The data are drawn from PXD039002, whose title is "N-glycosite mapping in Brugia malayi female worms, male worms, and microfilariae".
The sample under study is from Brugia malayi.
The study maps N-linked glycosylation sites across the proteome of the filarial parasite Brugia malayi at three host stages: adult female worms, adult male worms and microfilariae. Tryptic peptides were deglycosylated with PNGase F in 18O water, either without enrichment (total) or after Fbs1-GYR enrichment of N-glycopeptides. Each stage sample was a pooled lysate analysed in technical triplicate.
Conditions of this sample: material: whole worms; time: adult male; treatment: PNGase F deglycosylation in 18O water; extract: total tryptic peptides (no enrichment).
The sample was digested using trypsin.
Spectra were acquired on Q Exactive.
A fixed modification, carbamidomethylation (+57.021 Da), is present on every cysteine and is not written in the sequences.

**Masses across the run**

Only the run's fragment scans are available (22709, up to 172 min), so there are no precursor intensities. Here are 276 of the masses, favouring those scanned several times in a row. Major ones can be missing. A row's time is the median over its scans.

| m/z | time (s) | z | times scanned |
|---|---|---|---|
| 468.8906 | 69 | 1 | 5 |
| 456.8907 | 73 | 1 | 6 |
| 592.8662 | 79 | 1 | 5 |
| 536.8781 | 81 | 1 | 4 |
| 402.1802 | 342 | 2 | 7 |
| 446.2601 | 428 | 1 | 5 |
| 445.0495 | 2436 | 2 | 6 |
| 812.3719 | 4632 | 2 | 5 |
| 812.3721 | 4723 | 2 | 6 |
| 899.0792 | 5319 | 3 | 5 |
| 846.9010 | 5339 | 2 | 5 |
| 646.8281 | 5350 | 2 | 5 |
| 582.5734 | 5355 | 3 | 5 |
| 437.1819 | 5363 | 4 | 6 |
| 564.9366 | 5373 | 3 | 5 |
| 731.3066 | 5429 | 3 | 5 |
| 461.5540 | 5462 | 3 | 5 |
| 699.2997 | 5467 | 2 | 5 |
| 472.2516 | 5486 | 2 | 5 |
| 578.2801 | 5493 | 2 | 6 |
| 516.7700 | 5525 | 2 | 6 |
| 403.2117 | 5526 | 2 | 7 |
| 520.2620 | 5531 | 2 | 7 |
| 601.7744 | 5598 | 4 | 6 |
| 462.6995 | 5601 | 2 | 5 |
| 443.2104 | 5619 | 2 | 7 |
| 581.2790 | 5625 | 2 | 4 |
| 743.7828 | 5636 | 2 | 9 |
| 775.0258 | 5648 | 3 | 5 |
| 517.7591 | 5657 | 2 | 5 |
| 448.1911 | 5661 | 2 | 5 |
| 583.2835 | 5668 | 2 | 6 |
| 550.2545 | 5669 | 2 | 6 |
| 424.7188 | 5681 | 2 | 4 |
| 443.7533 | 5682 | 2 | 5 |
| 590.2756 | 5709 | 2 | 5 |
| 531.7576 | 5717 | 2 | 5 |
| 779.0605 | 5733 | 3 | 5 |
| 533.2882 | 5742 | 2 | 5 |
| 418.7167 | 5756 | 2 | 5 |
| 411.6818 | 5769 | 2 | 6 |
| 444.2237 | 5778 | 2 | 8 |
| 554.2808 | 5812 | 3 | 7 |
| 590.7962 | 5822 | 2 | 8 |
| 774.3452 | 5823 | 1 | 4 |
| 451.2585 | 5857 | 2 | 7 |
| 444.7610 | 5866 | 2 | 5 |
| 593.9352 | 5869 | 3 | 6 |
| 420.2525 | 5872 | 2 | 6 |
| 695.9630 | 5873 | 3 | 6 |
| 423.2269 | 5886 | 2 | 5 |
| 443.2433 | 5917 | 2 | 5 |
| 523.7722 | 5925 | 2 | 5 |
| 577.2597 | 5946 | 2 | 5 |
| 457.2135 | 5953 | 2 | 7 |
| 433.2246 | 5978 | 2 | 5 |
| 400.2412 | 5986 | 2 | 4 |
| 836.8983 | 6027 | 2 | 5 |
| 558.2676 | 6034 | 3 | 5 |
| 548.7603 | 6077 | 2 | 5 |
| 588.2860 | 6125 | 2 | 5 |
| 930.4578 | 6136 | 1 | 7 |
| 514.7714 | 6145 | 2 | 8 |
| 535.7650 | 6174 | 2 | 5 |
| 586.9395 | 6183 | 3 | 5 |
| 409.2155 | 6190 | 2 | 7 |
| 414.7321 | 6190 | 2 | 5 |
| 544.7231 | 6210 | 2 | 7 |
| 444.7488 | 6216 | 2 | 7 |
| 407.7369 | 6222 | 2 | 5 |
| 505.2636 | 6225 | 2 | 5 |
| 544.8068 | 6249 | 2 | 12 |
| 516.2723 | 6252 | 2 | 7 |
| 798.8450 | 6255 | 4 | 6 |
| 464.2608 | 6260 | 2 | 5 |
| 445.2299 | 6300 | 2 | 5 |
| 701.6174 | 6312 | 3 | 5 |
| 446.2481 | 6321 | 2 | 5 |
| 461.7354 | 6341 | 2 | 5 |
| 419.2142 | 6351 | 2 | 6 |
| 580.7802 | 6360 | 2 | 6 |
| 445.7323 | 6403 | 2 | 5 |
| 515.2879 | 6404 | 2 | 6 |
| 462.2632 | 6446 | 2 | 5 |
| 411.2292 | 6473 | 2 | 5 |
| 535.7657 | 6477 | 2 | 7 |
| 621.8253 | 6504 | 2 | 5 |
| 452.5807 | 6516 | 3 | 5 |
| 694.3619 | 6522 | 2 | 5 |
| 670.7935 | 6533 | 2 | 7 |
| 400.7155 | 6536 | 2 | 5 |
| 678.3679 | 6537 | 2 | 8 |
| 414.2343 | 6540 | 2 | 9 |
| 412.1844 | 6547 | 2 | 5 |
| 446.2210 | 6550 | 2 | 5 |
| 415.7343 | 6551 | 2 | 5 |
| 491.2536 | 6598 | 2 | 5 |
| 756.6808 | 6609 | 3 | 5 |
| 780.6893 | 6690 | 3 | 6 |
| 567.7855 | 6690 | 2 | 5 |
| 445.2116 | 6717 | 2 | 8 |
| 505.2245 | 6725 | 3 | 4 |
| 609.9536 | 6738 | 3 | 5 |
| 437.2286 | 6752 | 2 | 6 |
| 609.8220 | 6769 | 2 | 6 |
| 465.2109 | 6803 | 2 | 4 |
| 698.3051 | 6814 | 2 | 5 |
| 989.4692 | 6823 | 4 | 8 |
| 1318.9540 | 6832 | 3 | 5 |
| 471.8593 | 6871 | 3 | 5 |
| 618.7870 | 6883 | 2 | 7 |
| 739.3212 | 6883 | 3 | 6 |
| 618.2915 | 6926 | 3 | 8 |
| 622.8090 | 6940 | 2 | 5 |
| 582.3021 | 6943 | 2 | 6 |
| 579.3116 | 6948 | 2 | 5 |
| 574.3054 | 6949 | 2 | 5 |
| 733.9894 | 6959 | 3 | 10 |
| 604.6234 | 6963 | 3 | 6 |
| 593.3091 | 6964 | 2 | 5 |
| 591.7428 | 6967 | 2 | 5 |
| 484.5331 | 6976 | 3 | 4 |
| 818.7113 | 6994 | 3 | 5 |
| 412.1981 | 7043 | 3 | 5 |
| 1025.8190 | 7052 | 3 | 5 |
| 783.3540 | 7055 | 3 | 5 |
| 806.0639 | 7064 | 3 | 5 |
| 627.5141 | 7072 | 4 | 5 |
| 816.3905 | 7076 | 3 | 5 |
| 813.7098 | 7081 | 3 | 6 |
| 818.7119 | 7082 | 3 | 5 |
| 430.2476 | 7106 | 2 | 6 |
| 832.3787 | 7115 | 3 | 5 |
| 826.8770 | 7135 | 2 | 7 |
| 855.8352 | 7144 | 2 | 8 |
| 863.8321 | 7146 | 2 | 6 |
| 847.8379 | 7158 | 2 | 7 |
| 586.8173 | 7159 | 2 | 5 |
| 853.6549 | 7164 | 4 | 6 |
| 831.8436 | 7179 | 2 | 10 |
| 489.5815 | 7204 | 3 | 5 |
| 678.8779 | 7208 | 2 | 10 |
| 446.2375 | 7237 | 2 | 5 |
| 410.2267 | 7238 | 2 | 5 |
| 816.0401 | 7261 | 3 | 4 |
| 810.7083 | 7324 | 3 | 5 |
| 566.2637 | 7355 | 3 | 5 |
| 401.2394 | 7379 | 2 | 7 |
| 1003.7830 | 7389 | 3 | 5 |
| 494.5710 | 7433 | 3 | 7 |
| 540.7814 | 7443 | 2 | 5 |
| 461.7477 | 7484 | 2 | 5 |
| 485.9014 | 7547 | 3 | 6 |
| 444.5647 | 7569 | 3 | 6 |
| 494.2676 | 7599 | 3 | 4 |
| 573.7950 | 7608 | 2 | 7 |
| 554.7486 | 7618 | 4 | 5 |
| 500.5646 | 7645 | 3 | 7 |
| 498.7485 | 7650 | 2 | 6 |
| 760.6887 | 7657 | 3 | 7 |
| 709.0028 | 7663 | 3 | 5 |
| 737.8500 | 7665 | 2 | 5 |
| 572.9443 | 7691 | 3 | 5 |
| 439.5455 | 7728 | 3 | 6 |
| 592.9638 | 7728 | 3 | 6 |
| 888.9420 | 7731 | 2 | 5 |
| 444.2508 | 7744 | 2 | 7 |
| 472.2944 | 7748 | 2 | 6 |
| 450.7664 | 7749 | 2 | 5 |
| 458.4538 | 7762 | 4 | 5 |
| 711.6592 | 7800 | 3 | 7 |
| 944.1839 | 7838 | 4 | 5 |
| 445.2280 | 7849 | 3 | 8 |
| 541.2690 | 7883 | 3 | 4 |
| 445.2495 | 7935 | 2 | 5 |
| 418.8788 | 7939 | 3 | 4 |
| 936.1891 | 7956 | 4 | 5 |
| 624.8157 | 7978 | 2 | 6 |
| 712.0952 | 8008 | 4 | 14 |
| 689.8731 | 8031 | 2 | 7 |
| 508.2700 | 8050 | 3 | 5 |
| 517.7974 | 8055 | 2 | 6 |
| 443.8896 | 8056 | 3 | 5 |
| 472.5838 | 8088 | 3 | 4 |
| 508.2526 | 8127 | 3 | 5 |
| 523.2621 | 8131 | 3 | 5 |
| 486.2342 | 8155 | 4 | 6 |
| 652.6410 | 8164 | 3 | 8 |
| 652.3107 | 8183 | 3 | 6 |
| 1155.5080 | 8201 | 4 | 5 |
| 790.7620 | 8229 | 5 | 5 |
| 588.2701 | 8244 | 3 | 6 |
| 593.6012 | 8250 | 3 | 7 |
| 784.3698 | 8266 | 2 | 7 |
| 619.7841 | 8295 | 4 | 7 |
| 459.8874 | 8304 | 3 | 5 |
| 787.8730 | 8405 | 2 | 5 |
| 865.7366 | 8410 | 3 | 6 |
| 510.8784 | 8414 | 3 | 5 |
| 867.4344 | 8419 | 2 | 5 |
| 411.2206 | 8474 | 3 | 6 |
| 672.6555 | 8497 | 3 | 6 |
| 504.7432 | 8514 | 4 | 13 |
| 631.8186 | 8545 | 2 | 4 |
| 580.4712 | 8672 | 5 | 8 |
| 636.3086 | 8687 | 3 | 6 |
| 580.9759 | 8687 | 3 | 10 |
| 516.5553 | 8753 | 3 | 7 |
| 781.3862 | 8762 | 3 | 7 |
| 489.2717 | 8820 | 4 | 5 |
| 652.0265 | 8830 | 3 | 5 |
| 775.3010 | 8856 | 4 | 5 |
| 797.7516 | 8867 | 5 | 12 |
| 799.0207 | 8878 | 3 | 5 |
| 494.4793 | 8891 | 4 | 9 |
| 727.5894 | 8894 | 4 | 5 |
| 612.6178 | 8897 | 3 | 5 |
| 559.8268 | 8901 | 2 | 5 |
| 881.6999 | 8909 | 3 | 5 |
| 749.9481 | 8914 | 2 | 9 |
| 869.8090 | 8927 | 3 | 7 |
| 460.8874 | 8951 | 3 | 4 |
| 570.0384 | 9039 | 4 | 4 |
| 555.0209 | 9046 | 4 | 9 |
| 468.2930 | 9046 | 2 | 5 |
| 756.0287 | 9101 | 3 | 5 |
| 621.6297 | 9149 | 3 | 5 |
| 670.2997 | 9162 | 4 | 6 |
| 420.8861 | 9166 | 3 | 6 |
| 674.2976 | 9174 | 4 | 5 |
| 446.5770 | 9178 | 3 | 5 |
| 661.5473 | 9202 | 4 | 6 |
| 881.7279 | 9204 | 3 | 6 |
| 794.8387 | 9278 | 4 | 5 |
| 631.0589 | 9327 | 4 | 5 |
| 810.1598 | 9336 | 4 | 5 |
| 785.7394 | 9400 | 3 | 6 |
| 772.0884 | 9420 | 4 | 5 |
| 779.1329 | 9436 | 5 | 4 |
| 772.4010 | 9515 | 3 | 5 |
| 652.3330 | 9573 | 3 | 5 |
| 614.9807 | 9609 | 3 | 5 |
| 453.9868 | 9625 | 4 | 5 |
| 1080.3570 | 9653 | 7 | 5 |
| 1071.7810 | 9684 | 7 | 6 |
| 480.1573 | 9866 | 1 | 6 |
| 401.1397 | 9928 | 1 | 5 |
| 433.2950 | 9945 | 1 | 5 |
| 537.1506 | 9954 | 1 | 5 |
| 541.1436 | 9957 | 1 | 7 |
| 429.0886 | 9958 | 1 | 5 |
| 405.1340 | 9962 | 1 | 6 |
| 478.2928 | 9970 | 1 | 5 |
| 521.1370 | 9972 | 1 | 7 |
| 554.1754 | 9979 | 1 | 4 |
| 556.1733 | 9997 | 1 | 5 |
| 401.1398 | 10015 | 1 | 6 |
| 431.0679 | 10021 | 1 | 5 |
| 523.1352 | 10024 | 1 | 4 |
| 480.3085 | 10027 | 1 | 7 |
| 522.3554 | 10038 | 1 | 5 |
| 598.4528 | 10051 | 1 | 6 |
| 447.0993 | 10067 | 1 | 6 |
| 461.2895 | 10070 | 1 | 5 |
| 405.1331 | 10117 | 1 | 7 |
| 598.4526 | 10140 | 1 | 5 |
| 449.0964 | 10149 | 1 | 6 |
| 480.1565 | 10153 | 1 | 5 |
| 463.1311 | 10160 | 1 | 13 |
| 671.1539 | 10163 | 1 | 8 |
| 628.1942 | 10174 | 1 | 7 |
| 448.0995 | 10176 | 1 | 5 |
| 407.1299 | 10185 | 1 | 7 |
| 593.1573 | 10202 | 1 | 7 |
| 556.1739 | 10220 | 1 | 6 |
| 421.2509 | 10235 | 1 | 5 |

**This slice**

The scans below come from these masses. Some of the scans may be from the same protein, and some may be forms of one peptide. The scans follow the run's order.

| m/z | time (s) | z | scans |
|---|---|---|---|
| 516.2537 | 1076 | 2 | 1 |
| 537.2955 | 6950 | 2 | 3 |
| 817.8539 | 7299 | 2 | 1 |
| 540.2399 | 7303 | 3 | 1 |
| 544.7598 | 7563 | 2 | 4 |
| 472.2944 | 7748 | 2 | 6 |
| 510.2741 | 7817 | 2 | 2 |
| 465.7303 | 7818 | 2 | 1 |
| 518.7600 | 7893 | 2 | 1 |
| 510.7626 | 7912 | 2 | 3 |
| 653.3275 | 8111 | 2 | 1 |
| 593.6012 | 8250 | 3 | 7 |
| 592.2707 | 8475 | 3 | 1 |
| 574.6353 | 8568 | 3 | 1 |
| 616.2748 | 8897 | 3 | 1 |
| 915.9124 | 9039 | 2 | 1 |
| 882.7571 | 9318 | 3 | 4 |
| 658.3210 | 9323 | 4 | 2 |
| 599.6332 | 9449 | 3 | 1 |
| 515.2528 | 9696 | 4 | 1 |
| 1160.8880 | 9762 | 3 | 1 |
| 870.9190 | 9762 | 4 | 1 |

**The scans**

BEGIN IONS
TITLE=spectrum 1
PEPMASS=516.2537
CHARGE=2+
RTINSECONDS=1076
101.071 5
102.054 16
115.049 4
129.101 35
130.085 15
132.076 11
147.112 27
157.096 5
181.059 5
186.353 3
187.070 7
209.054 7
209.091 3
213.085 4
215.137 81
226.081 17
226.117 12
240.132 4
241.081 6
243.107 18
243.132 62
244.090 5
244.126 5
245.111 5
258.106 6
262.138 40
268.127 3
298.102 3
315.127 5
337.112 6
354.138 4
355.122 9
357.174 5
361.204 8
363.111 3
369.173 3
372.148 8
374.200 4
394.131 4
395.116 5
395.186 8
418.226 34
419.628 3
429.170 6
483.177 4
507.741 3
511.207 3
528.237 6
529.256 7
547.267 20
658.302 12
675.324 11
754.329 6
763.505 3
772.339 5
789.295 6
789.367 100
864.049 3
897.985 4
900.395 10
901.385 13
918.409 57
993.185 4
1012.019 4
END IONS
Identified fragments: imm. Q = 101.07, imm. E = 102.05, y(1)-H2O = 129.10, y(1)-NH3 = 130.09, y(1) = 147.11, int(GV) = 157.10, int(EG) = 187.07, a(2) = 215.14, int(EN-H2O) = 226.08, int(NQ) = 243.11, b(2) = 243.13, int(EN) = 244.09, y(2)-H2O = 244.13, y(2)-NH3 = 245.11, int(QE) = 258.11, y(2) = 262.14, int(QEG) = 315.13, int(ENQ-H2O) = 354.14, b(3) = 357.17, y(3) = 361.20, int(ENQ) = 372.15, y(7)^2 = 395.19, y(4) = 418.23, int(NQEG) = 429.17, precursor-NH3^2 = 507.74, y(5)-H2O = 529.26, y(5) = 547.27, y(6)-NH3 = 658.30, y(6) = 675.32, y(7)-NH3 = 772.34, y(7) = 789.37, y(8)-H2O = 900.40, y(8)-NH3 = 901.39, y(8) = 918.41
Matches:
- IENQEGVDK, probability 99%

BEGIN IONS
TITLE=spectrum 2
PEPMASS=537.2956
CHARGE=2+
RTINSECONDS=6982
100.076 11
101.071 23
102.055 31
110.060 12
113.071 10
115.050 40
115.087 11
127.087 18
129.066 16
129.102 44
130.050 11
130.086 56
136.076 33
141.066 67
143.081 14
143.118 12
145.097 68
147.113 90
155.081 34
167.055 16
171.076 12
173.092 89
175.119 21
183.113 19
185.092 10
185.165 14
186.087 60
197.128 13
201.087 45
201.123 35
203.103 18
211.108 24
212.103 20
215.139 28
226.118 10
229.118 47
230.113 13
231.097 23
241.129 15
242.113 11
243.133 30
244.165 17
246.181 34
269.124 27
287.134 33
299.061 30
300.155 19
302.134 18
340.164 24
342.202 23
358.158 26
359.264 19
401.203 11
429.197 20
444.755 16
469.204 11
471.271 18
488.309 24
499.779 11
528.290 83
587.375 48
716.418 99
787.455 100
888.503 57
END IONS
Identified fragments: int(GA-CO) = 101.07, imm. E = 102.06, b(2) = 115.05, int(GA) = 129.07, y(1)-H2O = 129.10, y(1)-NH3 = 130.09, int(AT-CO) = 145.10, y(1) = 147.11, int(AT-H2O) = 155.08, int(AT) = 173.09, b(3) = 186.09, int(AE) = 201.09, int(EV-CO) = 201.12, int(EV-H2O) = 211.11, int(GAT-H2O) = 212.10, int(EL-CO) = 215.14, int(EV) = 229.12, int(GAT) = 230.11, int(EL) = 243.13, y(2) = 246.18, b(4)-H2O = 269.12, b(4) = 287.13, int(AEV) = 300.16, int(TAE) = 302.13, b(5)-H2O = 340.16, int(VEL) = 342.20, int(EVE) = 358.16, y(3) = 359.26, int(TAEV) = 401.20, int(AEVE) = 429.20, y(8)^2 = 444.76, b(6)-H2O = 469.20, y(9)-H2O^2 = 471.27, y(4) = 488.31, y(10)-H2O^2 = 499.78, precursor-H2O^2 = 528.29, y(5) = 587.38, y(6) = 716.42, y(7) = 787.46, y(8) = 888.50
Matches:
- GGATAEVELVK, probability 99%

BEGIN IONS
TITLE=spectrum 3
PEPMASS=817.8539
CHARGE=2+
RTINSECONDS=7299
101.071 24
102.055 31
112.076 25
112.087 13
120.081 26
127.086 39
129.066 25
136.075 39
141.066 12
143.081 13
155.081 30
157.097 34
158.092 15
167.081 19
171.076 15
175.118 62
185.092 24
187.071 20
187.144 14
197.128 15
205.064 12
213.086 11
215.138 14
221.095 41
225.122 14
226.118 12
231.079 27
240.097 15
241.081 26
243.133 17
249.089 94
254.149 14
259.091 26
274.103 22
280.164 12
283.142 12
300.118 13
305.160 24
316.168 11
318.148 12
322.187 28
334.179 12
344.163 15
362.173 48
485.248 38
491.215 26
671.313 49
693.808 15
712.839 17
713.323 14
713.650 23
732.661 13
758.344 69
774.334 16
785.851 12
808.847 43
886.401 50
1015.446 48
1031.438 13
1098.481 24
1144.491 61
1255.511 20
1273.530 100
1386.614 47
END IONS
Identified fragments: imm. Q = 101.07, imm. E = 102.06, imm. R-NH3 = 112.09, imm. F = 120.08, imm. Y = 136.08, y(1)-NH3 = 158.09, y(1) = 175.12, b(2)-CH4SO = 185.09, int(GE) = 187.07, int(TI-CO) = 187.14, int(TI-H2O) = 197.13, int(TI) = 215.14, a(2) = 221.10, int(IE-H2O) = 225.12, b(2)-H2O = 231.08, int(EE-H2O) = 241.08, int(IE) = 243.13, b(2) = 249.09, int(EE) = 259.09, int(SGE) = 274.10, y(2)-NH3 = 305.16, y(2) = 322.19, a(3) = 334.18, b(3)-H2O = 344.16, b(3) = 362.17, y(3) = 485.25, b(4) = 491.22, y(5) = 671.31, y(11)^2 = 693.81, y(6) = 758.34, precursor-CH4SO^2 = 785.85, precursor-H2O^2 = 808.85, y(7) = 886.40, y(8) = 1015.45, y(9) = 1144.49, y(10)-H2O = 1255.51, y(10) = 1273.53, y(11) = 1386.61
Matches:
- M[Oxidation]TIEEEQSGEYFR, probability 99%

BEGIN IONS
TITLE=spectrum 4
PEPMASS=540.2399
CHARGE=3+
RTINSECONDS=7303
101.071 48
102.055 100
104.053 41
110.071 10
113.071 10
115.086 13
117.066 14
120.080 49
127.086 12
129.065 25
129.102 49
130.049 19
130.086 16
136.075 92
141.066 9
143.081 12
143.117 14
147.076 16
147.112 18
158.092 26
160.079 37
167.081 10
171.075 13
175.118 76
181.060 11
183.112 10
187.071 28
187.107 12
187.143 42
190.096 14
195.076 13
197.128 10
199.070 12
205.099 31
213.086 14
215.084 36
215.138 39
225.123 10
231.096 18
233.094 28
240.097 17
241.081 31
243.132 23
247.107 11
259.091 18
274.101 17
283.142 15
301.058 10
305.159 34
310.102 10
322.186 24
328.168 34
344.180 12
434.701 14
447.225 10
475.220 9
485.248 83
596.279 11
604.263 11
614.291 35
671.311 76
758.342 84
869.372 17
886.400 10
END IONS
Relative to scan 3, this peptide measures about 16.00 Da lighter. Recurring here: scan 3's y(1), y(2), y(3), y(5), y(6) and y(7). Shifted by that mass: scan 3's b(2) to 233.09, b(4) to 475.22.
Identified fragments: imm. Q = 101.07, imm. E = 102.06, imm. M = 104.05, imm. F = 120.08, imm. Y = 136.08, y(1)-NH3 = 158.09, y(1) = 175.12, int(GE) = 187.07, int(TI-CO) = 187.14, int(TI-H2O) = 197.13, a(2) = 205.10, b(2)-H2O = 215.08, int(TI) = 215.14, int(IE-H2O) = 225.12, int(EE-CO) = 231.10, b(2) = 233.09, int(EE-H2O) = 241.08, int(IE) = 243.13, int(EE) = 259.09, int(SGE) = 274.10, y(2)-NH3 = 305.16, y(2) = 322.19, b(3)-H2O = 328.17, int(TIE) = 344.18, y(7)-H2O^2 = 434.70, a(4) = 447.23, b(4) = 475.22, y(3) = 485.25, y(4)-H2O = 596.28, b(5) = 604.26, y(4) = 614.29, y(5) = 671.31, y(6) = 758.34, y(7)-NH3 = 869.37, y(7) = 886.40
Matches:
- MTIEEEQSGEYFR, probability 99%

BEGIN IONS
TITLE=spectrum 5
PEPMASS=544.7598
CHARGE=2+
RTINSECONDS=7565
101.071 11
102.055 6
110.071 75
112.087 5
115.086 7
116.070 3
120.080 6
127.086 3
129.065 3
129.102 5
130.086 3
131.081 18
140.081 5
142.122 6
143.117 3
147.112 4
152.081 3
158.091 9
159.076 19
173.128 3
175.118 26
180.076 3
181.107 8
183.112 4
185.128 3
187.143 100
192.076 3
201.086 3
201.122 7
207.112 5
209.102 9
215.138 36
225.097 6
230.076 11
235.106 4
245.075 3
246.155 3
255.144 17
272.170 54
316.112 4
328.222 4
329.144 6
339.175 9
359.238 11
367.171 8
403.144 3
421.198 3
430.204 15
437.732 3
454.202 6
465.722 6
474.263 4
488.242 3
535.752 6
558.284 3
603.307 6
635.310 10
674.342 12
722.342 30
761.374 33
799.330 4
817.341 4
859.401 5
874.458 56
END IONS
Identified fragments: imm. E = 102.06, imm. H = 110.07, imm. R-NH3 = 112.09, imm. F = 120.08, a(2) = 131.08, y(1)-NH3 = 158.09, b(2) = 159.08, y(1) = 175.12, int(AH-CO) = 181.11, int(SF-CO) = 207.11, int(AH) = 209.10, int(HS) = 225.10, int(SF) = 235.11, y(2)-NH3 = 255.14, y(2) = 272.17, a(4) = 339.18, b(4) = 367.17, y(7)-H2O^2 = 421.20, y(7)^2 = 430.20, b(5) = 454.20, y(8)^2 = 465.72, y(4) = 488.24, precursor-H2O^2 = 535.75, y(5) = 635.31, y(6) = 722.34, b(8)-H2O = 799.33, b(8) = 817.34, y(7) = 859.40
Matches:
- SAAHSFSEPR, probability 99%

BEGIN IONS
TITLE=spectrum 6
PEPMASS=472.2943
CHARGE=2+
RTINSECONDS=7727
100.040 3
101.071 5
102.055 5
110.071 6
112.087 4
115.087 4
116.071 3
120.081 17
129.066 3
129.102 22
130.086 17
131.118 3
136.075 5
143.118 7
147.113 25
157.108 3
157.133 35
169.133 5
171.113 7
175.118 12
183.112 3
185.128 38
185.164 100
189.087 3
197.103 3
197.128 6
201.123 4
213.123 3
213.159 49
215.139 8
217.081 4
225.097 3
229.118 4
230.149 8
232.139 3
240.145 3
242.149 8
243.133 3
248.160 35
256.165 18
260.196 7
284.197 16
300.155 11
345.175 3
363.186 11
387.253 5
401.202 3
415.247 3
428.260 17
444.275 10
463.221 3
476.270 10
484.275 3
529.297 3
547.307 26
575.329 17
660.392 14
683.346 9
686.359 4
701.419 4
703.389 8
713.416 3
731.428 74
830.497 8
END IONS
Identified fragments: y(1)-H2O = 129.10, y(1)-NH3 = 130.09, int(VA-CO) = 143.12, y(1) = 147.11, int(AI-CO) = 157.13, int(VA) = 171.11, int(AI) = 185.13, a(2) = 185.16, int(DT-CO) = 189.09, int(LD-CO) = 201.12, b(2) = 213.16, int(DT) = 217.08, int(LD) = 229.12, y(2)-H2O = 230.15, y(2) = 248.16, int(AIA) = 256.17, b(3) = 284.20, int(ALD) = 300.16, y(3)-H2O = 345.18, y(3) = 363.19, int(ALDT) = 401.20, y(4) = 476.27, y(5)-H2O = 529.30, y(5) = 547.31, y(6) = 660.39, y(7)-H2O = 713.42, y(7) = 731.43, y(8) = 830.50
Matches:
- LVAIALDTK, probability 99%

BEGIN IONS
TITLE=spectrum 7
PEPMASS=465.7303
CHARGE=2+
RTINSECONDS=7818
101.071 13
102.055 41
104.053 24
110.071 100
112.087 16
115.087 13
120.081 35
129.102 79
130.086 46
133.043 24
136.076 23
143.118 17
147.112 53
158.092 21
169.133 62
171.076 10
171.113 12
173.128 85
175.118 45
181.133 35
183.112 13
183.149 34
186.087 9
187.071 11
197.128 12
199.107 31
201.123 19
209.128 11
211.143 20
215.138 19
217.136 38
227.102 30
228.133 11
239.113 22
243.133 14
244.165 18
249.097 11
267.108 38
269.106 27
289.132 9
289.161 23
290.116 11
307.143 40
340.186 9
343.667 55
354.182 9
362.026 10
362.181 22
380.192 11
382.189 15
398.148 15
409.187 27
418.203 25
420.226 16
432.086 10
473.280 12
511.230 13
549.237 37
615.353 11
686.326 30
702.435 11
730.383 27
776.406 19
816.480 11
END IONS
Identified fragments: imm. E = 102.06, imm. M = 104.05, imm. H = 110.07, y(1)-H2O = 129.10, y(1)-NH3 = 130.09, imm. C(cam) = 133.04, y(1) = 147.11, a(2) = 217.14, y(2)-H2O = 289.13, y(2)-NH3 = 290.12, y(2) = 307.14, y(5)^2 = 343.67, int(HEI-H2O) = 362.18, int(HEI) = 380.19, b(3) = 382.19, int(MHE) = 398.15, y(6)^2 = 409.19, y(3) = 420.23, b(4) = 511.23, y(5) = 686.33
Matches:
- IMHEICK, probability 99%

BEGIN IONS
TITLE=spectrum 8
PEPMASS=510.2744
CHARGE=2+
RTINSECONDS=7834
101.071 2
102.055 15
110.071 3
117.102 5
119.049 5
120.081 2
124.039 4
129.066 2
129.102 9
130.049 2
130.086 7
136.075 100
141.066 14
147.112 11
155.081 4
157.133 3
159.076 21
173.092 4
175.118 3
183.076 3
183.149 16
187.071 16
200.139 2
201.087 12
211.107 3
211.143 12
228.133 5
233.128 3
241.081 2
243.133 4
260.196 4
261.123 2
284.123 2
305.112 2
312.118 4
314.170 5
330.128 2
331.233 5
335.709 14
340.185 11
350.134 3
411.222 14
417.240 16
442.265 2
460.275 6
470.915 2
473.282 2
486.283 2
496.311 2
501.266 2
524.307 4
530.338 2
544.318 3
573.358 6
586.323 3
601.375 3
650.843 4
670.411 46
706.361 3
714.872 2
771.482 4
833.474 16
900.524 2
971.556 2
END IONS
Identified fragments: imm. E = 102.06, y(1)-H2O = 129.10, y(1)-NH3 = 130.09, imm. Y = 136.08, y(1) = 147.11, a(2) = 159.08, int(EA-CO) = 173.09, int(EA-H2O) = 183.08, int(PL-CO) = 183.15, b(2) = 187.07, int(EA) = 201.09, int(PL) = 211.14, int(YP-CO) = 233.13, int(LE) = 243.13, y(2) = 260.20, int(YP) = 261.12, int(LEA) = 314.17, y(3) = 331.23, y(6)^2 = 335.71, int(PLE) = 340.19, b(3) = 350.13, int(PLEA) = 411.22, y(7)^2 = 417.24, y(4)-H2O = 442.27, y(4) = 460.28, precursor-H2O^2 = 501.27, int(PLEAL) = 524.31, y(5) = 573.36, y(6) = 670.41, y(7) = 833.47
Matches:
- GEYPLEALK, probability 99%

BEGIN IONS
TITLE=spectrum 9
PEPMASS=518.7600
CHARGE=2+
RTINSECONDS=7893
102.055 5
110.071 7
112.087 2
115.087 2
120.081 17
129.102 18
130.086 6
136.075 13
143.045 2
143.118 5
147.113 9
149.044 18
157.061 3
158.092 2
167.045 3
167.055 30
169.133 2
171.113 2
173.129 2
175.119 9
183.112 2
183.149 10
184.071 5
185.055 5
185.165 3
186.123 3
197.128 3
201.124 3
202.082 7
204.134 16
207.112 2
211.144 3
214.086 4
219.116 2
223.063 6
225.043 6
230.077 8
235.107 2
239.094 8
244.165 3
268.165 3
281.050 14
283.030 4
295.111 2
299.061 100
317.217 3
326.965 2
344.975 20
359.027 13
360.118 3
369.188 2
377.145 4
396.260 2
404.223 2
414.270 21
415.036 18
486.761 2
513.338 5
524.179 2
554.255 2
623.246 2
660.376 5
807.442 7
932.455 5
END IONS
Identified fragments: imm. F = 120.08, y(1)-H2O = 129.10, y(1)-NH3 = 130.09, y(1) = 147.11, y(2)-H2O = 186.12, a(2) = 202.08, y(2) = 204.13, b(2) = 230.08, int(PIG) = 268.17, y(3) = 317.22, b(3)-NH3 = 360.12, b(3) = 377.15, y(4)-H2O = 396.26, y(7)^2 = 404.22, y(4) = 414.27, precursor-CH4SO^2 = 486.76, y(5) = 513.34, b(4) = 524.18, b(5) = 623.25, y(6) = 660.38, y(7) = 807.44
Matches:
- NDFM[Oxidation]VPIGK, probability 99%

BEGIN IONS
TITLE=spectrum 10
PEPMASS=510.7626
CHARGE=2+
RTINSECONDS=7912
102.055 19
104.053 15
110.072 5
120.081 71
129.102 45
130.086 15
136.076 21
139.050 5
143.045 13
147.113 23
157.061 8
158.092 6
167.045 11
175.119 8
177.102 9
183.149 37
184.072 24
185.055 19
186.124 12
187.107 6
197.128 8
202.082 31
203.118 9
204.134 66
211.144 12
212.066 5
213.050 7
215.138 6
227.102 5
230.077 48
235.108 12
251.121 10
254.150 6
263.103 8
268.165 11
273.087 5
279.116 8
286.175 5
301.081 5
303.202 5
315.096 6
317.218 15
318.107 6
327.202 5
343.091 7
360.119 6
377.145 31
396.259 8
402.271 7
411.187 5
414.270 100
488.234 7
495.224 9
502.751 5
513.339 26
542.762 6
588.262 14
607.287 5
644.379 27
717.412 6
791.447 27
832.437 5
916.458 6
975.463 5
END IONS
Compared with scan 9, the neutral mass is about 15.99 Da lighter. The peaks in common include scan 9's b(2), b(3), y(1), y(2), y(3), y(4) and y(5). Shifted by that mass: scan 9's y(6) to 644.38, y(7) to 791.45.
Identified fragments: imm. M = 104.05, imm. F = 120.08, y(1)-H2O = 129.10, y(1)-NH3 = 130.09, y(1) = 147.11, int(PI-CO) = 183.15, y(2)-H2O = 186.12, y(2)-NH3 = 187.11, int(VP) = 197.13, a(2) = 202.08, y(2) = 204.13, int(PI) = 211.14, b(2)-H2O = 212.07, b(2)-NH3 = 213.05, b(2) = 230.08, int(DF-CO) = 235.11, int(FM-CO) = 251.12, int(DF) = 263.10, int(PIG) = 268.17, int(FM) = 279.12, y(3) = 317.22, b(3)-NH3 = 360.12, b(3) = 377.15, y(4)-H2O = 396.26, y(4) = 414.27, y(5) = 513.34, y(6) = 644.38, y(7) = 791.45
Matches:
- NDFMVPIGK, probability 99%

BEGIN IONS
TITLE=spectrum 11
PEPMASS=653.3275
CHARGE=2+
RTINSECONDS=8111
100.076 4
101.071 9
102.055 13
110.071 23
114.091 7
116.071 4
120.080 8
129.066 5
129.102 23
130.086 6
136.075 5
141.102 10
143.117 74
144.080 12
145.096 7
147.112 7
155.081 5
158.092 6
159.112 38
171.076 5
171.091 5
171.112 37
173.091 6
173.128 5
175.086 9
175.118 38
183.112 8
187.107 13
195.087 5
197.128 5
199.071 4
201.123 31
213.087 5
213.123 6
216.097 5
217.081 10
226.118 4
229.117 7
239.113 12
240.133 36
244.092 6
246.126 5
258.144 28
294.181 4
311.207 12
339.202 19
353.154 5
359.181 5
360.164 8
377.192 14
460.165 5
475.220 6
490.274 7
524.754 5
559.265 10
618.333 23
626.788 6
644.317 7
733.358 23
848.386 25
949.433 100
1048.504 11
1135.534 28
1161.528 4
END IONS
Identified fragments: imm. Q = 101.07, a(2) = 143.12, y(1)-NH3 = 158.09, int(SV-CO) = 159.11, b(2) = 171.11, int(LS-CO) = 173.13, y(1) = 175.12, int(LS-H2O) = 183.11, int(SV) = 187.11, int(TD-H2O) = 199.07, int(LS) = 201.12, int(DQ-CO) = 216.10, int(TD) = 217.08, b(3)-H2O = 240.13, int(DQ) = 244.09, b(3) = 258.14, b(4)-H2O = 339.20, y(2)-H2O = 359.18, y(2)-NH3 = 360.16, y(2) = 377.19, int(TDDQ) = 460.17, y(7)^2 = 475.22, y(3) = 490.27, y(8)^2 = 524.75, y(9)-H2O^2 = 559.27, y(4) = 618.33, precursor-H2O^2 = 644.32, y(5) = 733.36, y(6) = 848.39, y(7) = 949.43, y(8) = 1048.50, y(9) = 1135.53
Matches:
- GLSVTDDQLW[Oxidation]R, probability 90%

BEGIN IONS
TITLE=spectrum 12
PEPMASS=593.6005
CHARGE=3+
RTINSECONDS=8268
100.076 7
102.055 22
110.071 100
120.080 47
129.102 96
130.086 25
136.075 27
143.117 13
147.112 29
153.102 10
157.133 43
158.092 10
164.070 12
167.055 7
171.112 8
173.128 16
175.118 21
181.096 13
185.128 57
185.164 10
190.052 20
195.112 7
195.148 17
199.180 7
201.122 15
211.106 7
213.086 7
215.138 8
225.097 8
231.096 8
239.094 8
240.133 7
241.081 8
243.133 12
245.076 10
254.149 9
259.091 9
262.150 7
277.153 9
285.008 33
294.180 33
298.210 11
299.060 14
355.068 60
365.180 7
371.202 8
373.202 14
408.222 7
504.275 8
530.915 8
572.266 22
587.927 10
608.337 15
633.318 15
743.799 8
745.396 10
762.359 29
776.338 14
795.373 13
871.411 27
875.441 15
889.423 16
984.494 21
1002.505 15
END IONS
Identified fragments: imm. E = 102.06, imm. H = 110.07, imm. F = 120.08, y(1)-H2O = 129.10, y(1)-NH3 = 130.09, y(1) = 147.11, b(1) = 190.05, b(2)-CH4SO = 254.15, y(2)-NH3 = 277.15, y(2) = 294.18, y(6)^2 = 373.20, y(3) = 408.22, y(4)-NH3 = 504.28, precursor-CH4SO^3 = 572.27, precursor-NH3^3 = 587.93, y(5) = 608.34, y(6) = 745.40, y(13)^2 = 795.37
Matches:
- [Acetyl]-M[Oxidation]KEEDDEVHSINFK, probability 90%

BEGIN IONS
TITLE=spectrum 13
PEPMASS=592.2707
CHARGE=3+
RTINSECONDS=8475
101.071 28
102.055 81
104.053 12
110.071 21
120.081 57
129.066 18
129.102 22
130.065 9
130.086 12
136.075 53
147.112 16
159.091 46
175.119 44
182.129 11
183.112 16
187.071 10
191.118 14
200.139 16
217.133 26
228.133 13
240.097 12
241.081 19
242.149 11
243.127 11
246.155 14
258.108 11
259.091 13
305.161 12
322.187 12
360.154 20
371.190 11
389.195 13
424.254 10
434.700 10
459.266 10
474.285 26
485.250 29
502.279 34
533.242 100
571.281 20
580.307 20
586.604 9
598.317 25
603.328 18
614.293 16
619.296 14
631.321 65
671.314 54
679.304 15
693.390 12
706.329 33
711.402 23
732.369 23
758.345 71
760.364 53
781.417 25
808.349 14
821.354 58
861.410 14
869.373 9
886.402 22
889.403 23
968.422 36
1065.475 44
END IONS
Compared with scan 4, the neutral mass is about 156.09 Da heavier. Recurring here: scan 4's y(1), y(2), y(3), y(4), y(5), y(6) and y(7). Shifted by that mass: that scan's b(2) to 389.20 (b(3) here), b(4) to 631.32 (b(5) here), b(5) to 760.36 (b(6) here).
Identified fragments: imm. Q = 101.07, imm. E = 102.06, imm. M = 104.05, imm. F = 120.08, imm. Y = 136.08, y(1) = 175.12, y(3)^2 = 243.13, y(2)-NH3 = 305.16, y(2) = 322.19, b(3) = 389.20, y(7)-H2O^2 = 434.70, a(4) = 474.29, y(3) = 485.25, b(4) = 502.28, a(5) = 603.33, y(4) = 614.29, b(5) = 631.32, y(5) = 671.31, a(6) = 732.37, y(6) = 758.35, b(6) = 760.36, a(7) = 861.41, y(7)-NH3 = 869.37, y(7) = 886.40, b(7) = 889.40
Matches:
- RMTIEEEQSGEYFR, probability 90%
Probable co-eluting peptide: QVAGIELPFDSCNVAR, 3+, precursor 592.63. Ions: b(2) = 228.13, y(2) = 246.16, y(4) = 459.27, b(6) = 598.32, y(5) = 619.30, y(6) = 706.33, b(7) = 711.40, y(7) = 821.35, y(8) = 968.42, y(9) = 1065.48

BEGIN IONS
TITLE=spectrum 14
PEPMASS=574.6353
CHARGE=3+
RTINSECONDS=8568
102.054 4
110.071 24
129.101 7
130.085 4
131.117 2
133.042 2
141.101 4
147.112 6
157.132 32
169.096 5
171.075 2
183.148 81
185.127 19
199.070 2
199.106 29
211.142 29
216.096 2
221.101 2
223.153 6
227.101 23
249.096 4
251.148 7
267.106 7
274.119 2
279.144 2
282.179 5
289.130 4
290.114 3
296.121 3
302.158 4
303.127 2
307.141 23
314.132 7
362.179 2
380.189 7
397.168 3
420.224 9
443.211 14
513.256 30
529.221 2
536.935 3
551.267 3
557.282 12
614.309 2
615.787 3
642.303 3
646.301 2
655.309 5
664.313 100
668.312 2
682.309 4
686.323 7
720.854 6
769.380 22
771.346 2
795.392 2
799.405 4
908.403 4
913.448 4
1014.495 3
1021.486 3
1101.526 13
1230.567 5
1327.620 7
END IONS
Identified fragments: imm. E = 102.05, imm. H = 110.07, y(1)-H2O = 129.10, y(1)-NH3 = 130.09, imm. C(cam) = 133.04, int(AP-CO) = 141.10, y(1) = 147.11, a(2) = 157.13, int(AP) = 169.10, int(PL-CO) = 183.15, b(2) = 185.13, int(PE-CO) = 199.11, int(PL) = 211.14, int(TN) = 216.10, int(HL-CO) = 223.15, int(PE) = 227.10, int(EH-H2O) = 249.10, int(HL) = 251.15, int(EH) = 267.11, int(LC) = 274.12, y(4)^2 = 279.14, b(3) = 282.18, y(2)-H2O = 289.13, y(2)-NH3 = 290.11, int(PES-H2O) = 296.12, int(STN) = 303.13, y(2) = 307.14, int(PES) = 314.13, int(LEH-H2O) = 362.18, int(LEH) = 380.19, y(3) = 420.22, y(13)^3 = 513.26, int(PESTN) = 529.22, y(14)^3 = 536.94, y(9)^2 = 551.27, y(4) = 557.28, y(10)^2 = 615.79, int(PESTNL) = 642.30, y(11)-H2O^2 = 655.31, y(11)^2 = 664.31, y(5)-H2O = 668.31, y(5) = 686.32, y(12)^2 = 720.85, y(13)^2 = 769.38, y(6) = 799.41, y(7) = 913.45, y(8) = 1014.50, y(9) = 1101.53, y(10) = 1230.57, y(11) = 1327.62
Matches:
- LAPLPESTNLEHLCK, probability 99%

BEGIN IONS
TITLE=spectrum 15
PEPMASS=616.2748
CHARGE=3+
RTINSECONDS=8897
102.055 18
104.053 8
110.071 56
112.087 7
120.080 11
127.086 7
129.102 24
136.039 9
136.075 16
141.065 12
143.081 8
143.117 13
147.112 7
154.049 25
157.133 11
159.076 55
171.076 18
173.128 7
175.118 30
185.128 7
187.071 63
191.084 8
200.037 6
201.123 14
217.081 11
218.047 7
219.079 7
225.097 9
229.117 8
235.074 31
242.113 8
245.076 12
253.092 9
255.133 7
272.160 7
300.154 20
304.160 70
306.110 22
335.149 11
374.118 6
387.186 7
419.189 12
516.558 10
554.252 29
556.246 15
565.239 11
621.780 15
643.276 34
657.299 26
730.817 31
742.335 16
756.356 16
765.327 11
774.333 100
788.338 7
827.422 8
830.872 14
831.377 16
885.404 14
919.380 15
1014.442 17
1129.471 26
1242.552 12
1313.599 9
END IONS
Identified fragments: imm. E = 102.06, imm. M = 104.05, imm. H = 110.07, imm. R-NH3 = 112.09, int(AL-CO) = 157.13, a(2) = 159.08, int(LS-CO) = 173.13, y(1) = 175.12, int(AL) = 185.13, b(2) = 187.07, int(M[Oxidation]A-CO) = 191.08, int(LS) = 201.12, int(DE-CO) = 217.08, int(M[Oxidation]A) = 219.08, int(SH) = 225.10, int(LD) = 229.12, int(SM[Oxidation]) = 235.07, int(DE) = 245.08, int(HD) = 253.09, a(3) = 272.16, b(3) = 300.15, y(2) = 304.16, int(SM[Oxidation]A) = 306.11, int(DEE) = 374.12, b(4) = 387.19, y(3) = 419.19, y(13)^3 = 516.56, y(14)^3 = 554.25, y(4) = 556.25, y(9)^2 = 565.24, y(10)^2 = 621.78, y(5) = 643.28, y(11)^2 = 657.30, y(12)^2 = 730.82, y(13)-CH4SO^2 = 742.34, y(6) = 756.36, y(13)-H2O^2 = 765.33, y(13)^2 = 774.33, y(14)^2 = 830.87, y(14)^2+i = 831.38, y(7) = 885.40, y(8) = 1014.44, y(9) = 1129.47, y(10) = 1242.55, y(11) = 1313.60
Matches:
- DALSM[Oxidation]ALDEELSHDER, probability 99%

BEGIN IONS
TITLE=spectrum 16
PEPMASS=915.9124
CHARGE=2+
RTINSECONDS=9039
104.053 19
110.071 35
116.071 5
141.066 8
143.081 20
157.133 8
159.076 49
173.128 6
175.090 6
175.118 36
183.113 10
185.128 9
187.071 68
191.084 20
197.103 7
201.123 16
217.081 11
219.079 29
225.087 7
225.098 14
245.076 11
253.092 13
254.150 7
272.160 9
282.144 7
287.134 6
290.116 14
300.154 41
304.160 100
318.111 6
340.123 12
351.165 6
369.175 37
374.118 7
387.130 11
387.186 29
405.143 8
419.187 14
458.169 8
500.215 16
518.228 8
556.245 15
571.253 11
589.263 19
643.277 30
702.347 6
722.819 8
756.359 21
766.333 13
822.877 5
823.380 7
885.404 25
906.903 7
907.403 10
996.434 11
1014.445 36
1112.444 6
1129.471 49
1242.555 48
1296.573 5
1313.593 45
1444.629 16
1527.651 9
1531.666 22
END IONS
Compared with scan 15, the neutral mass is about 15.99 Da lighter. Shared peaks include scan 15's y(4), y(5), y(6), y(7), y(8), y(9), y(10) and y(11). Moved by the same mass, divided by the ion's charge: that scan's y(12)^2 to 722.82, y(13)^2 to 766.33, y(14)^2 to 822.88.
Identified fragments: imm. M = 104.05, imm. H = 110.07, int(AL-CO) = 157.13, a(2) = 159.08, int(LS-CO) = 173.13, y(1) = 175.12, int(LS-H2O) = 183.11, int(AL) = 185.13, b(2) = 187.07, int(SM-CO) = 191.08, int(SH-CO) = 197.10, int(LS) = 201.12, int(DE-CO) = 217.08, int(SM) = 219.08, int(SH) = 225.10, int(DE) = 245.08, int(HD) = 253.09, a(3) = 272.16, b(3)-H2O = 282.14, y(2)-NH3 = 287.13, int(SMA) = 290.12, b(3) = 300.15, y(2) = 304.16, int(SHD) = 340.12, b(4)-H2O = 369.18, int(DEE) = 374.12, b(4) = 387.19, y(3) = 419.19, b(5)-H2O = 500.22, b(5) = 518.23, y(4) = 556.25, b(6)-H2O = 571.25, b(6) = 589.26, y(5) = 643.28, b(7) = 702.35, y(12)^2 = 722.82, y(6) = 756.36, y(13)^2 = 766.33, y(14)^2 = 822.88, y(14)^2+i = 823.38, y(7) = 885.40, precursor-H2O^2 = 906.90, precursor-NH3^2 = 907.40, y(8)-H2O = 996.43, y(8) = 1014.45, y(9)-NH3 = 1112.44, y(9) = 1129.47, y(10) = 1242.56, y(11)-NH3 = 1296.57, y(11) = 1313.59, y(12) = 1444.63, b(14) = 1527.65, y(13) = 1531.67
Matches:
- DALSMALDEELSHDER, probability 99%

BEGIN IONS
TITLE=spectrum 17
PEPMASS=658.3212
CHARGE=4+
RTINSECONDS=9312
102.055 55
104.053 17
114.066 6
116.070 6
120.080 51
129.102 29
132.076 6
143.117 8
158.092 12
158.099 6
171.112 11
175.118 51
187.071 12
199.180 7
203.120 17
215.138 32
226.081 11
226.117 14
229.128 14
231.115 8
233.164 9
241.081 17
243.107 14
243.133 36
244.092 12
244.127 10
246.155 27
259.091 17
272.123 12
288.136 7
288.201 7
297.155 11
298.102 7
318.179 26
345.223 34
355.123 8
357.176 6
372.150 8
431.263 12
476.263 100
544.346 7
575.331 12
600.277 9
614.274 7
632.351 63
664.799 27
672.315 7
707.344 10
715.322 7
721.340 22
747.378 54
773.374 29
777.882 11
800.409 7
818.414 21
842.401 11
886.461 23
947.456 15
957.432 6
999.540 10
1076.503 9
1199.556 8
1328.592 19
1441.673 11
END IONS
Identified fragments: imm. E = 102.06, imm. M = 104.05, y(1)-NH3 = 158.09, y(1) = 175.12, int(EG) = 187.07, int(VM-CO) = 203.12, a(2) = 215.14, int(EN-H2O) = 226.08, y(2)-NH3 = 229.13, int(VM) = 231.12, int(EE-H2O) = 241.08, int(NQ) = 243.11, b(2) = 243.13, int(EN) = 244.09, int(DK) = 244.13, y(2) = 246.16, int(EE) = 259.09, int(GVD) = 272.12, int(GVM) = 288.14, y(3) = 345.22, b(3) = 357.18, int(ENQ) = 372.15, y(4) = 476.26, y(5) = 575.33, b(11)^2 = 600.28, b(5) = 614.27, y(6) = 632.35, b(12)^2 = 664.80, b(13)^2 = 721.34, y(7) = 747.38, b(14)^2 = 777.88, y(8)-H2O = 800.41, y(8) = 818.41, b(15)^2 = 842.40, y(9) = 947.46, y(10) = 1076.50, b(11) = 1199.56, b(12) = 1328.59, b(13) = 1441.67
Matches:
- IENQEGVDKADEIIEEADGVMVAR, probability 99%
Probable co-eluting peptide: GLFLIDPSGEIR, 2+, precursor 658.86. Ions: b(2) = 171.11, y(2) = 288.20, b(3) = 318.18, b(4) = 431.26, b(5) = 544.35, y(7) = 773.37, y(8) = 886.46, y(9) = 999.54

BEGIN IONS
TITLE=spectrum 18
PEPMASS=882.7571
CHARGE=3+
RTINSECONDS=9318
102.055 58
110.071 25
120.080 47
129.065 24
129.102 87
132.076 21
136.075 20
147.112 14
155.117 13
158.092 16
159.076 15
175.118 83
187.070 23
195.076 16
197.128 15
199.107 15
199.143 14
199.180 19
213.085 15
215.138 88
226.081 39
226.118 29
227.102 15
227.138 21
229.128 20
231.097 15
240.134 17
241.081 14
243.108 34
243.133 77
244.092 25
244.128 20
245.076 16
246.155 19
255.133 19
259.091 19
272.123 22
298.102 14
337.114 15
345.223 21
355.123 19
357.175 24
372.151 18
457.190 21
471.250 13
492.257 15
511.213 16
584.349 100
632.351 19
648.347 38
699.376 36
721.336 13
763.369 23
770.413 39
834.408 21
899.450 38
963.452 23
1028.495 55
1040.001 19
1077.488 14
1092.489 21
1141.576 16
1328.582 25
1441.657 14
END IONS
Against scan 17, this peptide measures about 15.99 Da heavier. The peaks in common include scan 17's b(2), b(3), b(12), b(13), b(13)^2, y(1), y(2) and y(3). Shifted by that mass: that scan's y(4) to 492.26, y(6) to 648.35, y(7) to 763.37, y(8) to 834.41, y(9) to 963.45.
Identified fragments: imm. E = 102.06, y(1)-NH3 = 158.09, y(1) = 175.12, a(2) = 215.14, y(2)-NH3 = 229.13, b(2) = 243.13, int(ADG) = 244.09, y(2) = 246.16, int(GVD) = 272.12, y(3) = 345.22, b(3) = 357.18, int(ENQ) = 372.15, y(4) = 492.26, y(6)-CH4SO = 584.35, y(6) = 648.35, y(7)-CH4SO = 699.38, b(13)^2 = 721.34, y(7) = 763.37, y(8)-CH4SO = 770.41, y(8) = 834.41, y(9)-CH4SO = 899.45, y(9) = 963.45, y(10)-CH4SO = 1028.50, y(10) = 1092.49, y(11)-CH4SO = 1141.58, b(12) = 1328.58, b(13) = 1441.66
Matches:
- IENQEGVDKADEIIEEADGVM[Oxidation]VAR, probability 99%

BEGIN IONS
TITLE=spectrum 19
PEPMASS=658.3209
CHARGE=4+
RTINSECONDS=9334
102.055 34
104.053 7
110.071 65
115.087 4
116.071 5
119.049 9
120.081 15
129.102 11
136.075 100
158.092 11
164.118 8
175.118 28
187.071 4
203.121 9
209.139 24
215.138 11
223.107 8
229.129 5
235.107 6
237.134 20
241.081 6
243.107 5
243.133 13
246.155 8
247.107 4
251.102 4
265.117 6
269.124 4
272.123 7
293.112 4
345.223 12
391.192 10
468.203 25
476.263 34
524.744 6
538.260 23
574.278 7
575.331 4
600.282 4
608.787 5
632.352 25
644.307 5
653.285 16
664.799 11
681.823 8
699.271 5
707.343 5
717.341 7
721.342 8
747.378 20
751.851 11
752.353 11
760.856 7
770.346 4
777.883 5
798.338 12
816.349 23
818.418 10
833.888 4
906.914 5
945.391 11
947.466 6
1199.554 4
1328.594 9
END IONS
Same precursor as scan 17 and at about the same time. The peaks in common include scan 17's y(2), y(3), y(4), y(5), y(6), y(7), y(8) and y(9).
Identified fragments: imm. E = 102.06, imm. M = 104.05, y(1)-NH3 = 158.09, y(1) = 175.12, a(2) = 215.14, y(2)-NH3 = 229.13, b(2) = 243.13, y(2) = 246.16, int(GVD) = 272.12, y(3) = 345.22, b(4)-NH3 = 468.20, y(4) = 476.26, y(5) = 575.33, b(11)^2 = 600.28, y(6) = 632.35, b(6)-H2O = 653.29, b(12)^2 = 664.80, b(13)^2 = 721.34, y(7) = 747.38, b(7)-H2O = 752.35, b(14)^2 = 777.88, y(8) = 818.42, b(15)-NH3^2 = 833.89, y(9) = 947.47, b(11) = 1199.55, b(12) = 1328.59
Matches:
- IENQEGVDKADEIIEEADGVMVAR, probability 99%

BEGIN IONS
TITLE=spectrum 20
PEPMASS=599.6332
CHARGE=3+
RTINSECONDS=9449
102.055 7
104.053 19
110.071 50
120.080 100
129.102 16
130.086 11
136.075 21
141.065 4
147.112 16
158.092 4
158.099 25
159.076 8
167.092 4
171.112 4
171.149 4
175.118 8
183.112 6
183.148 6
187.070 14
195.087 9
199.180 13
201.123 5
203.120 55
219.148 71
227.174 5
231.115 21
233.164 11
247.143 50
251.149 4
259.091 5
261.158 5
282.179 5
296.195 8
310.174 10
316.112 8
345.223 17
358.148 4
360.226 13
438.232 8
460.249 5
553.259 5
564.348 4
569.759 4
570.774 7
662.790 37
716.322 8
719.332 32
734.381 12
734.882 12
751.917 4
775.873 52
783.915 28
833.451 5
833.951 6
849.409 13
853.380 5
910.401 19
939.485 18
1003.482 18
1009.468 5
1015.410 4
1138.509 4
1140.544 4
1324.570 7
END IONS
Identified fragments: imm. E = 102.06, imm. H = 110.07, imm. F = 120.08, y(1)-H2O = 129.10, y(1)-NH3 = 130.09, imm. Y = 136.08, y(1) = 147.11, int(GE-CO) = 159.08, int(GH-CO) = 167.09, int(LG) = 171.11, int(GE) = 187.07, int(GH) = 195.09, int(LL-CO) = 199.18, a(2) = 219.15, int(LL) = 227.17, int(FL-CO) = 233.16, b(2) = 247.14, int(EE) = 259.09, int(FL) = 261.16, y(2) = 310.17, int(GEE) = 316.11, int(GHY) = 358.15, b(3) = 360.23, y(4) = 438.23, y(5) = 553.26, y(10)^2 = 569.76, y(12)^2 = 662.79, y(6) = 716.32, y(13)^2 = 719.33, y(14)^2 = 775.87, y(15)^2 = 849.41, y(7) = 853.38, y(8) = 910.40, y(9) = 1009.47, y(10) = 1138.51, y(12) = 1324.57
Matches:
- VFLLGEEVGHYDGAYK, probability 99%

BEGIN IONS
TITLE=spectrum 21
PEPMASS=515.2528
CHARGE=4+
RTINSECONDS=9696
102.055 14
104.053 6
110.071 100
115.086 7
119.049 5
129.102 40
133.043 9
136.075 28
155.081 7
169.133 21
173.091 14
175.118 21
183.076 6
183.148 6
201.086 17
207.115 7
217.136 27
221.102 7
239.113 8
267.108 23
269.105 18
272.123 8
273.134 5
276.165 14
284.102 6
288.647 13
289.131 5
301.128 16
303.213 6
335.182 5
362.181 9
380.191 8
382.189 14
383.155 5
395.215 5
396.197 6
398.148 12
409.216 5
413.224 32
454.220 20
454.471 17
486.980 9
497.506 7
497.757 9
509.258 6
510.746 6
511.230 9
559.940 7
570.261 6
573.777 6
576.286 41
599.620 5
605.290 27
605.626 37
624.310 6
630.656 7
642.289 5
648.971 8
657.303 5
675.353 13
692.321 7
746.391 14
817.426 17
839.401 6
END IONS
Identified fragments: imm. E = 102.06, imm. M = 104.05, imm. H = 110.07, imm. C(cam) = 133.04, imm. Y = 136.08, int(EA-CO) = 173.09, y(1) = 175.12, int(EA-H2O) = 183.08, int(EA) = 201.09, y(3)^2 = 207.12, a(2) = 217.14, int(HT-H2O) = 221.10, int(HT) = 239.11, int(HE) = 267.11, int(MH) = 269.11, int(AEA) = 272.12, int(YH-CO) = 273.13, y(2) = 276.17, y(4)^2 = 288.65, int(CK) = 289.13, int(YH) = 301.13, int(HEI-H2O) = 362.18, int(HEI) = 380.19, b(3) = 382.19, y(3)-H2O = 395.22, y(3)-NH3 = 396.20, int(MHE) = 398.15, y(7)^2 = 409.22, y(3) = 413.22, y(15)^4 = 454.22, y(15)^4+i = 454.47, y(16)^4 = 486.98, y(9)^2 = 509.26, precursor-H2O^4 = 510.75, b(4) = 511.23, y(10)^2 = 573.78, y(4) = 576.29, y(15)^3 = 605.29, y(15)^3+i = 605.63, b(5) = 624.31, y(16)^3 = 648.97, y(5) = 675.35, b(12)^2 = 692.32, y(6) = 746.39, y(7) = 817.43
Matches:
- IMHEICKEAEAAVYHTR, probability 99%

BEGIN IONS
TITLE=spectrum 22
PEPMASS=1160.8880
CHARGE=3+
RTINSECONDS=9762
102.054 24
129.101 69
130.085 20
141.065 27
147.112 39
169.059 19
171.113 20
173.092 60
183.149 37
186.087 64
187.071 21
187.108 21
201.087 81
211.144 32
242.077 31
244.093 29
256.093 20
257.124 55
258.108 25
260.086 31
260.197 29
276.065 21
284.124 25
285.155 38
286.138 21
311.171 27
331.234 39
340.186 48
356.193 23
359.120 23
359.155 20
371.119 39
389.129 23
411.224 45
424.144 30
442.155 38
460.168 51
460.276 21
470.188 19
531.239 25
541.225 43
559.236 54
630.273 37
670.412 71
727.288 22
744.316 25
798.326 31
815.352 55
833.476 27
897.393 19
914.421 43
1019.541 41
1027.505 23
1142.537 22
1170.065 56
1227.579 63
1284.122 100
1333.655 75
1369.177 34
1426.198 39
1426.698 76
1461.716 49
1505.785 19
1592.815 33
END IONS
Relative to scan 8, this peptide measures about 2461.11 Da heavier. Shared peaks include scan 8's y(1), y(2), y(3), y(4), y(6) and y(7).
Identified fragments: imm. E = 102.05, y(1)-H2O = 129.10, y(1)-NH3 = 130.09, y(1) = 147.11, int(EG-H2O) = 169.06, int(VA) = 171.11, a(2) = 173.09, int(PL-CO) = 183.15, int(AN) = 186.09, int(EG) = 187.07, b(2) = 201.09, int(PL) = 211.14, int(GSD-H2O) = 242.08, int(DGA) = 244.09, int(ANA) = 257.12, b(3) = 258.11, int(GSD) = 260.09, y(2) = 260.20, int(DC) = 276.07, int(VAN) = 285.16, int(DVA) = 286.14, y(3) = 331.23, int(PLE) = 340.19, int(VANA) = 356.19, int(DGAD) = 359.12, int(GSDV) = 359.16, int(EGSD) = 389.13, int(PLEA) = 411.22, b(5)-H2O = 442.16, b(5) = 460.17, y(4) = 460.28, a(6) = 531.24, b(6)-H2O = 541.23, b(6) = 559.24, b(7) = 630.27, y(6) = 670.41, b(8)-NH3 = 727.29, b(8) = 744.32, b(9)-NH3 = 798.33, b(9) = 815.35, y(7) = 833.48, b(10)-NH3 = 897.39, b(10) = 914.42, y(9) = 1019.54, b(11) = 1027.51, b(12) = 1142.54, y(22)^2 = 1170.07, y(23)^2 = 1227.58, y(24)^2 = 1284.12, y(25)^2 = 1333.66, y(26)^2 = 1369.18, y(27)^2 = 1426.20, y(27)^2+i = 1426.70, y(28)^2 = 1461.72, y(14) = 1505.79, y(15) = 1592.82
Matches:
- AEGSDVANAVLDGADCVMLSGETAKGEYPLEALK, probability 99%

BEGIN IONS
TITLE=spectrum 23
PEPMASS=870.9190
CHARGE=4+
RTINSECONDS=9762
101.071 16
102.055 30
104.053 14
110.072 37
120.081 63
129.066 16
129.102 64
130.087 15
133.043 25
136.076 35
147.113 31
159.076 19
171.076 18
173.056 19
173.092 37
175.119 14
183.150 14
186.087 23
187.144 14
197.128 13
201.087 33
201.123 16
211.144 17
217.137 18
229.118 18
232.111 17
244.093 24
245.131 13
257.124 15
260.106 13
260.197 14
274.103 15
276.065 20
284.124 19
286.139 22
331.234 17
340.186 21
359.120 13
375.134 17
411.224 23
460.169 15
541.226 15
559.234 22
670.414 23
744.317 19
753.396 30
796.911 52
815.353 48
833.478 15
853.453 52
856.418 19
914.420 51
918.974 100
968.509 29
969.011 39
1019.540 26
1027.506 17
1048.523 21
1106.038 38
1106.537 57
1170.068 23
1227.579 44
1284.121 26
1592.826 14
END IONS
The same neutral mass as scan 22, at another charge and at about the same time. Shared peaks include that scan's y(3), y(6), y(7), y(9), y(15), y(22)^2, y(23)^2 and y(24)^2.
Identified fragments: int(GA-CO) = 101.07, imm. E = 102.06, imm. M = 104.05, int(GA) = 129.07, y(1)-H2O = 129.10, y(1)-NH3 = 130.09, imm. C(cam) = 133.04, imm. Y = 136.08, y(1) = 147.11, int(DG) = 173.06, a(2) = 173.09, int(PL-CO) = 183.15, int(AN) = 186.09, b(2) = 201.09, int(LS) = 201.12, int(PL) = 211.14, int(ML-CO) = 217.14, int(LD) = 229.12, int(CV-CO) = 232.11, int(DGA) = 244.09, int(ML) = 245.13, int(ANA) = 257.12, int(CV) = 260.11, y(2) = 260.20, int(EGS) = 274.10, int(DC) = 276.07, int(DVA) = 286.14, y(3) = 331.23, int(PLE) = 340.19, int(DGAD) = 359.12, int(DCV) = 375.13, int(PLEA) = 411.22, b(5) = 460.17, b(6)-H2O = 541.23, b(6) = 559.23, y(6) = 670.41, b(8) = 744.32, y(14)^2 = 753.40, y(15)^2 = 796.91, b(9) = 815.35, y(7) = 833.48, y(16)^2 = 853.45, y(24)^3 = 856.42, b(10) = 914.42, y(17)^2 = 918.97, y(18)^2 = 968.51, y(18)^2+i = 969.01, y(9) = 1019.54, b(11) = 1027.51, y(19)^2 = 1048.52, y(20)^2 = 1106.04, y(20)^2+i = 1106.54, y(22)^2 = 1170.07, y(23)^2 = 1227.58, y(24)^2 = 1284.12, y(15) = 1592.83
Matches:
- AEGSDVANAVLDGADCVMLSGETAKGEYPLEALK, probability 99%

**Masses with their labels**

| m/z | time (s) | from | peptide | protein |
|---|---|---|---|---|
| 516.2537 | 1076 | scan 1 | IENQEGVDK | Bma-pyk-1 |
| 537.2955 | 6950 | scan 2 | GGATAEVELVK | Bma-pyk-1 |
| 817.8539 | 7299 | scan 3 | M[Oxidation]TIEEEQSGEYFR | Bma-pyk-1 |
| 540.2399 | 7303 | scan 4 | MTIEEEQSGEYFR | Bma-pyk-1 |
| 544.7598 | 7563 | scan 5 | SAAHSFSEPR | Bma-pyk-1 |
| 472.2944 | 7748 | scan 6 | LVAIALDTK | Bma-pyk-1 |
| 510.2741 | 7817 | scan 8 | GEYPLEALK | Bma-pyk-1 |
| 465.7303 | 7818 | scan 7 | IMHEICK | Bma-pyk-1 |
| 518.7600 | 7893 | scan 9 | NDFM[Oxidation]VPIGK | Pyruvate dehydrogenase E1 component subunit beta (A0A8L7TKC5) |
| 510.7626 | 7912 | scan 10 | NDFMVPIGK | Pyruvate dehydrogenase E1 component subunit beta (A0A8L7TKC5) |
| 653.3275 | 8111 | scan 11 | GLSVTDDQLW[Oxidation]R | Bma-pyk-1 |
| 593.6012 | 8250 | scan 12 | [Acetyl]-M[Oxidation]KEEDDEVHSINFK | Bma-pyk-1 |
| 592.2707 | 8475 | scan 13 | RMTIEEEQSGEYFR | Bma-pyk-1 |
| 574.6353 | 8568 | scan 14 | LAPLPESTNLEHLCK | Bma-pyk-1 |
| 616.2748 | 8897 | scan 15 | DALSM[Oxidation]ALDEELSHDER | Pyruvate dehydrogenase E1 component subunit beta (A0A8L7TKC5) |
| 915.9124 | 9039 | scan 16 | DALSMALDEELSHDER | Pyruvate dehydrogenase E1 component subunit beta (A0A8L7TKC5) |
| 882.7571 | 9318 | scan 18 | IENQEGVDKADEIIEEADGVM[Oxidation]VAR | Bma-pyk-1 |
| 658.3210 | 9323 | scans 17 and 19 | IENQEGVDKADEIIEEADGVMVAR | Bma-pyk-1 |
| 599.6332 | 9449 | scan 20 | VFLLGEEVGHYDGAYK | Pyruvate dehydrogenase E1 component subunit beta (A0A8L7TKC5) |
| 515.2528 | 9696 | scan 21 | IMHEICKEAEAAVYHTR | Bma-pyk-1 |
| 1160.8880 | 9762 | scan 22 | AEGSDVANAVLDGADCVMLSGETAKGEYPLEALK | Bma-pyk-1 |
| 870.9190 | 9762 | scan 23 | AEGSDVANAVLDGADCVMLSGETAKGEYPLEALK | Bma-pyk-1 |

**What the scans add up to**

- Scans 1, 2, 3, 4, 5, 6, 7, 8, 11, 12, 13, 14, 17, 18, 19, 21, 22 and 23: 14 peptides of Pyruvate kinase (Bma-pyk-1, A0A0K0JAY7). These scans cover residues 1-14, 18-42, 47-61, 122-140, 151-161, 296-319 and 368-418 of its 556 residues.
- Scans 9, 10, 15, 16 and 20: 3 peptides of Pyruvate dehydrogenase E1 component subunit beta (A0A8L7TKC5). These scans cover residues 34-65 and 216-224 of its 356 residues.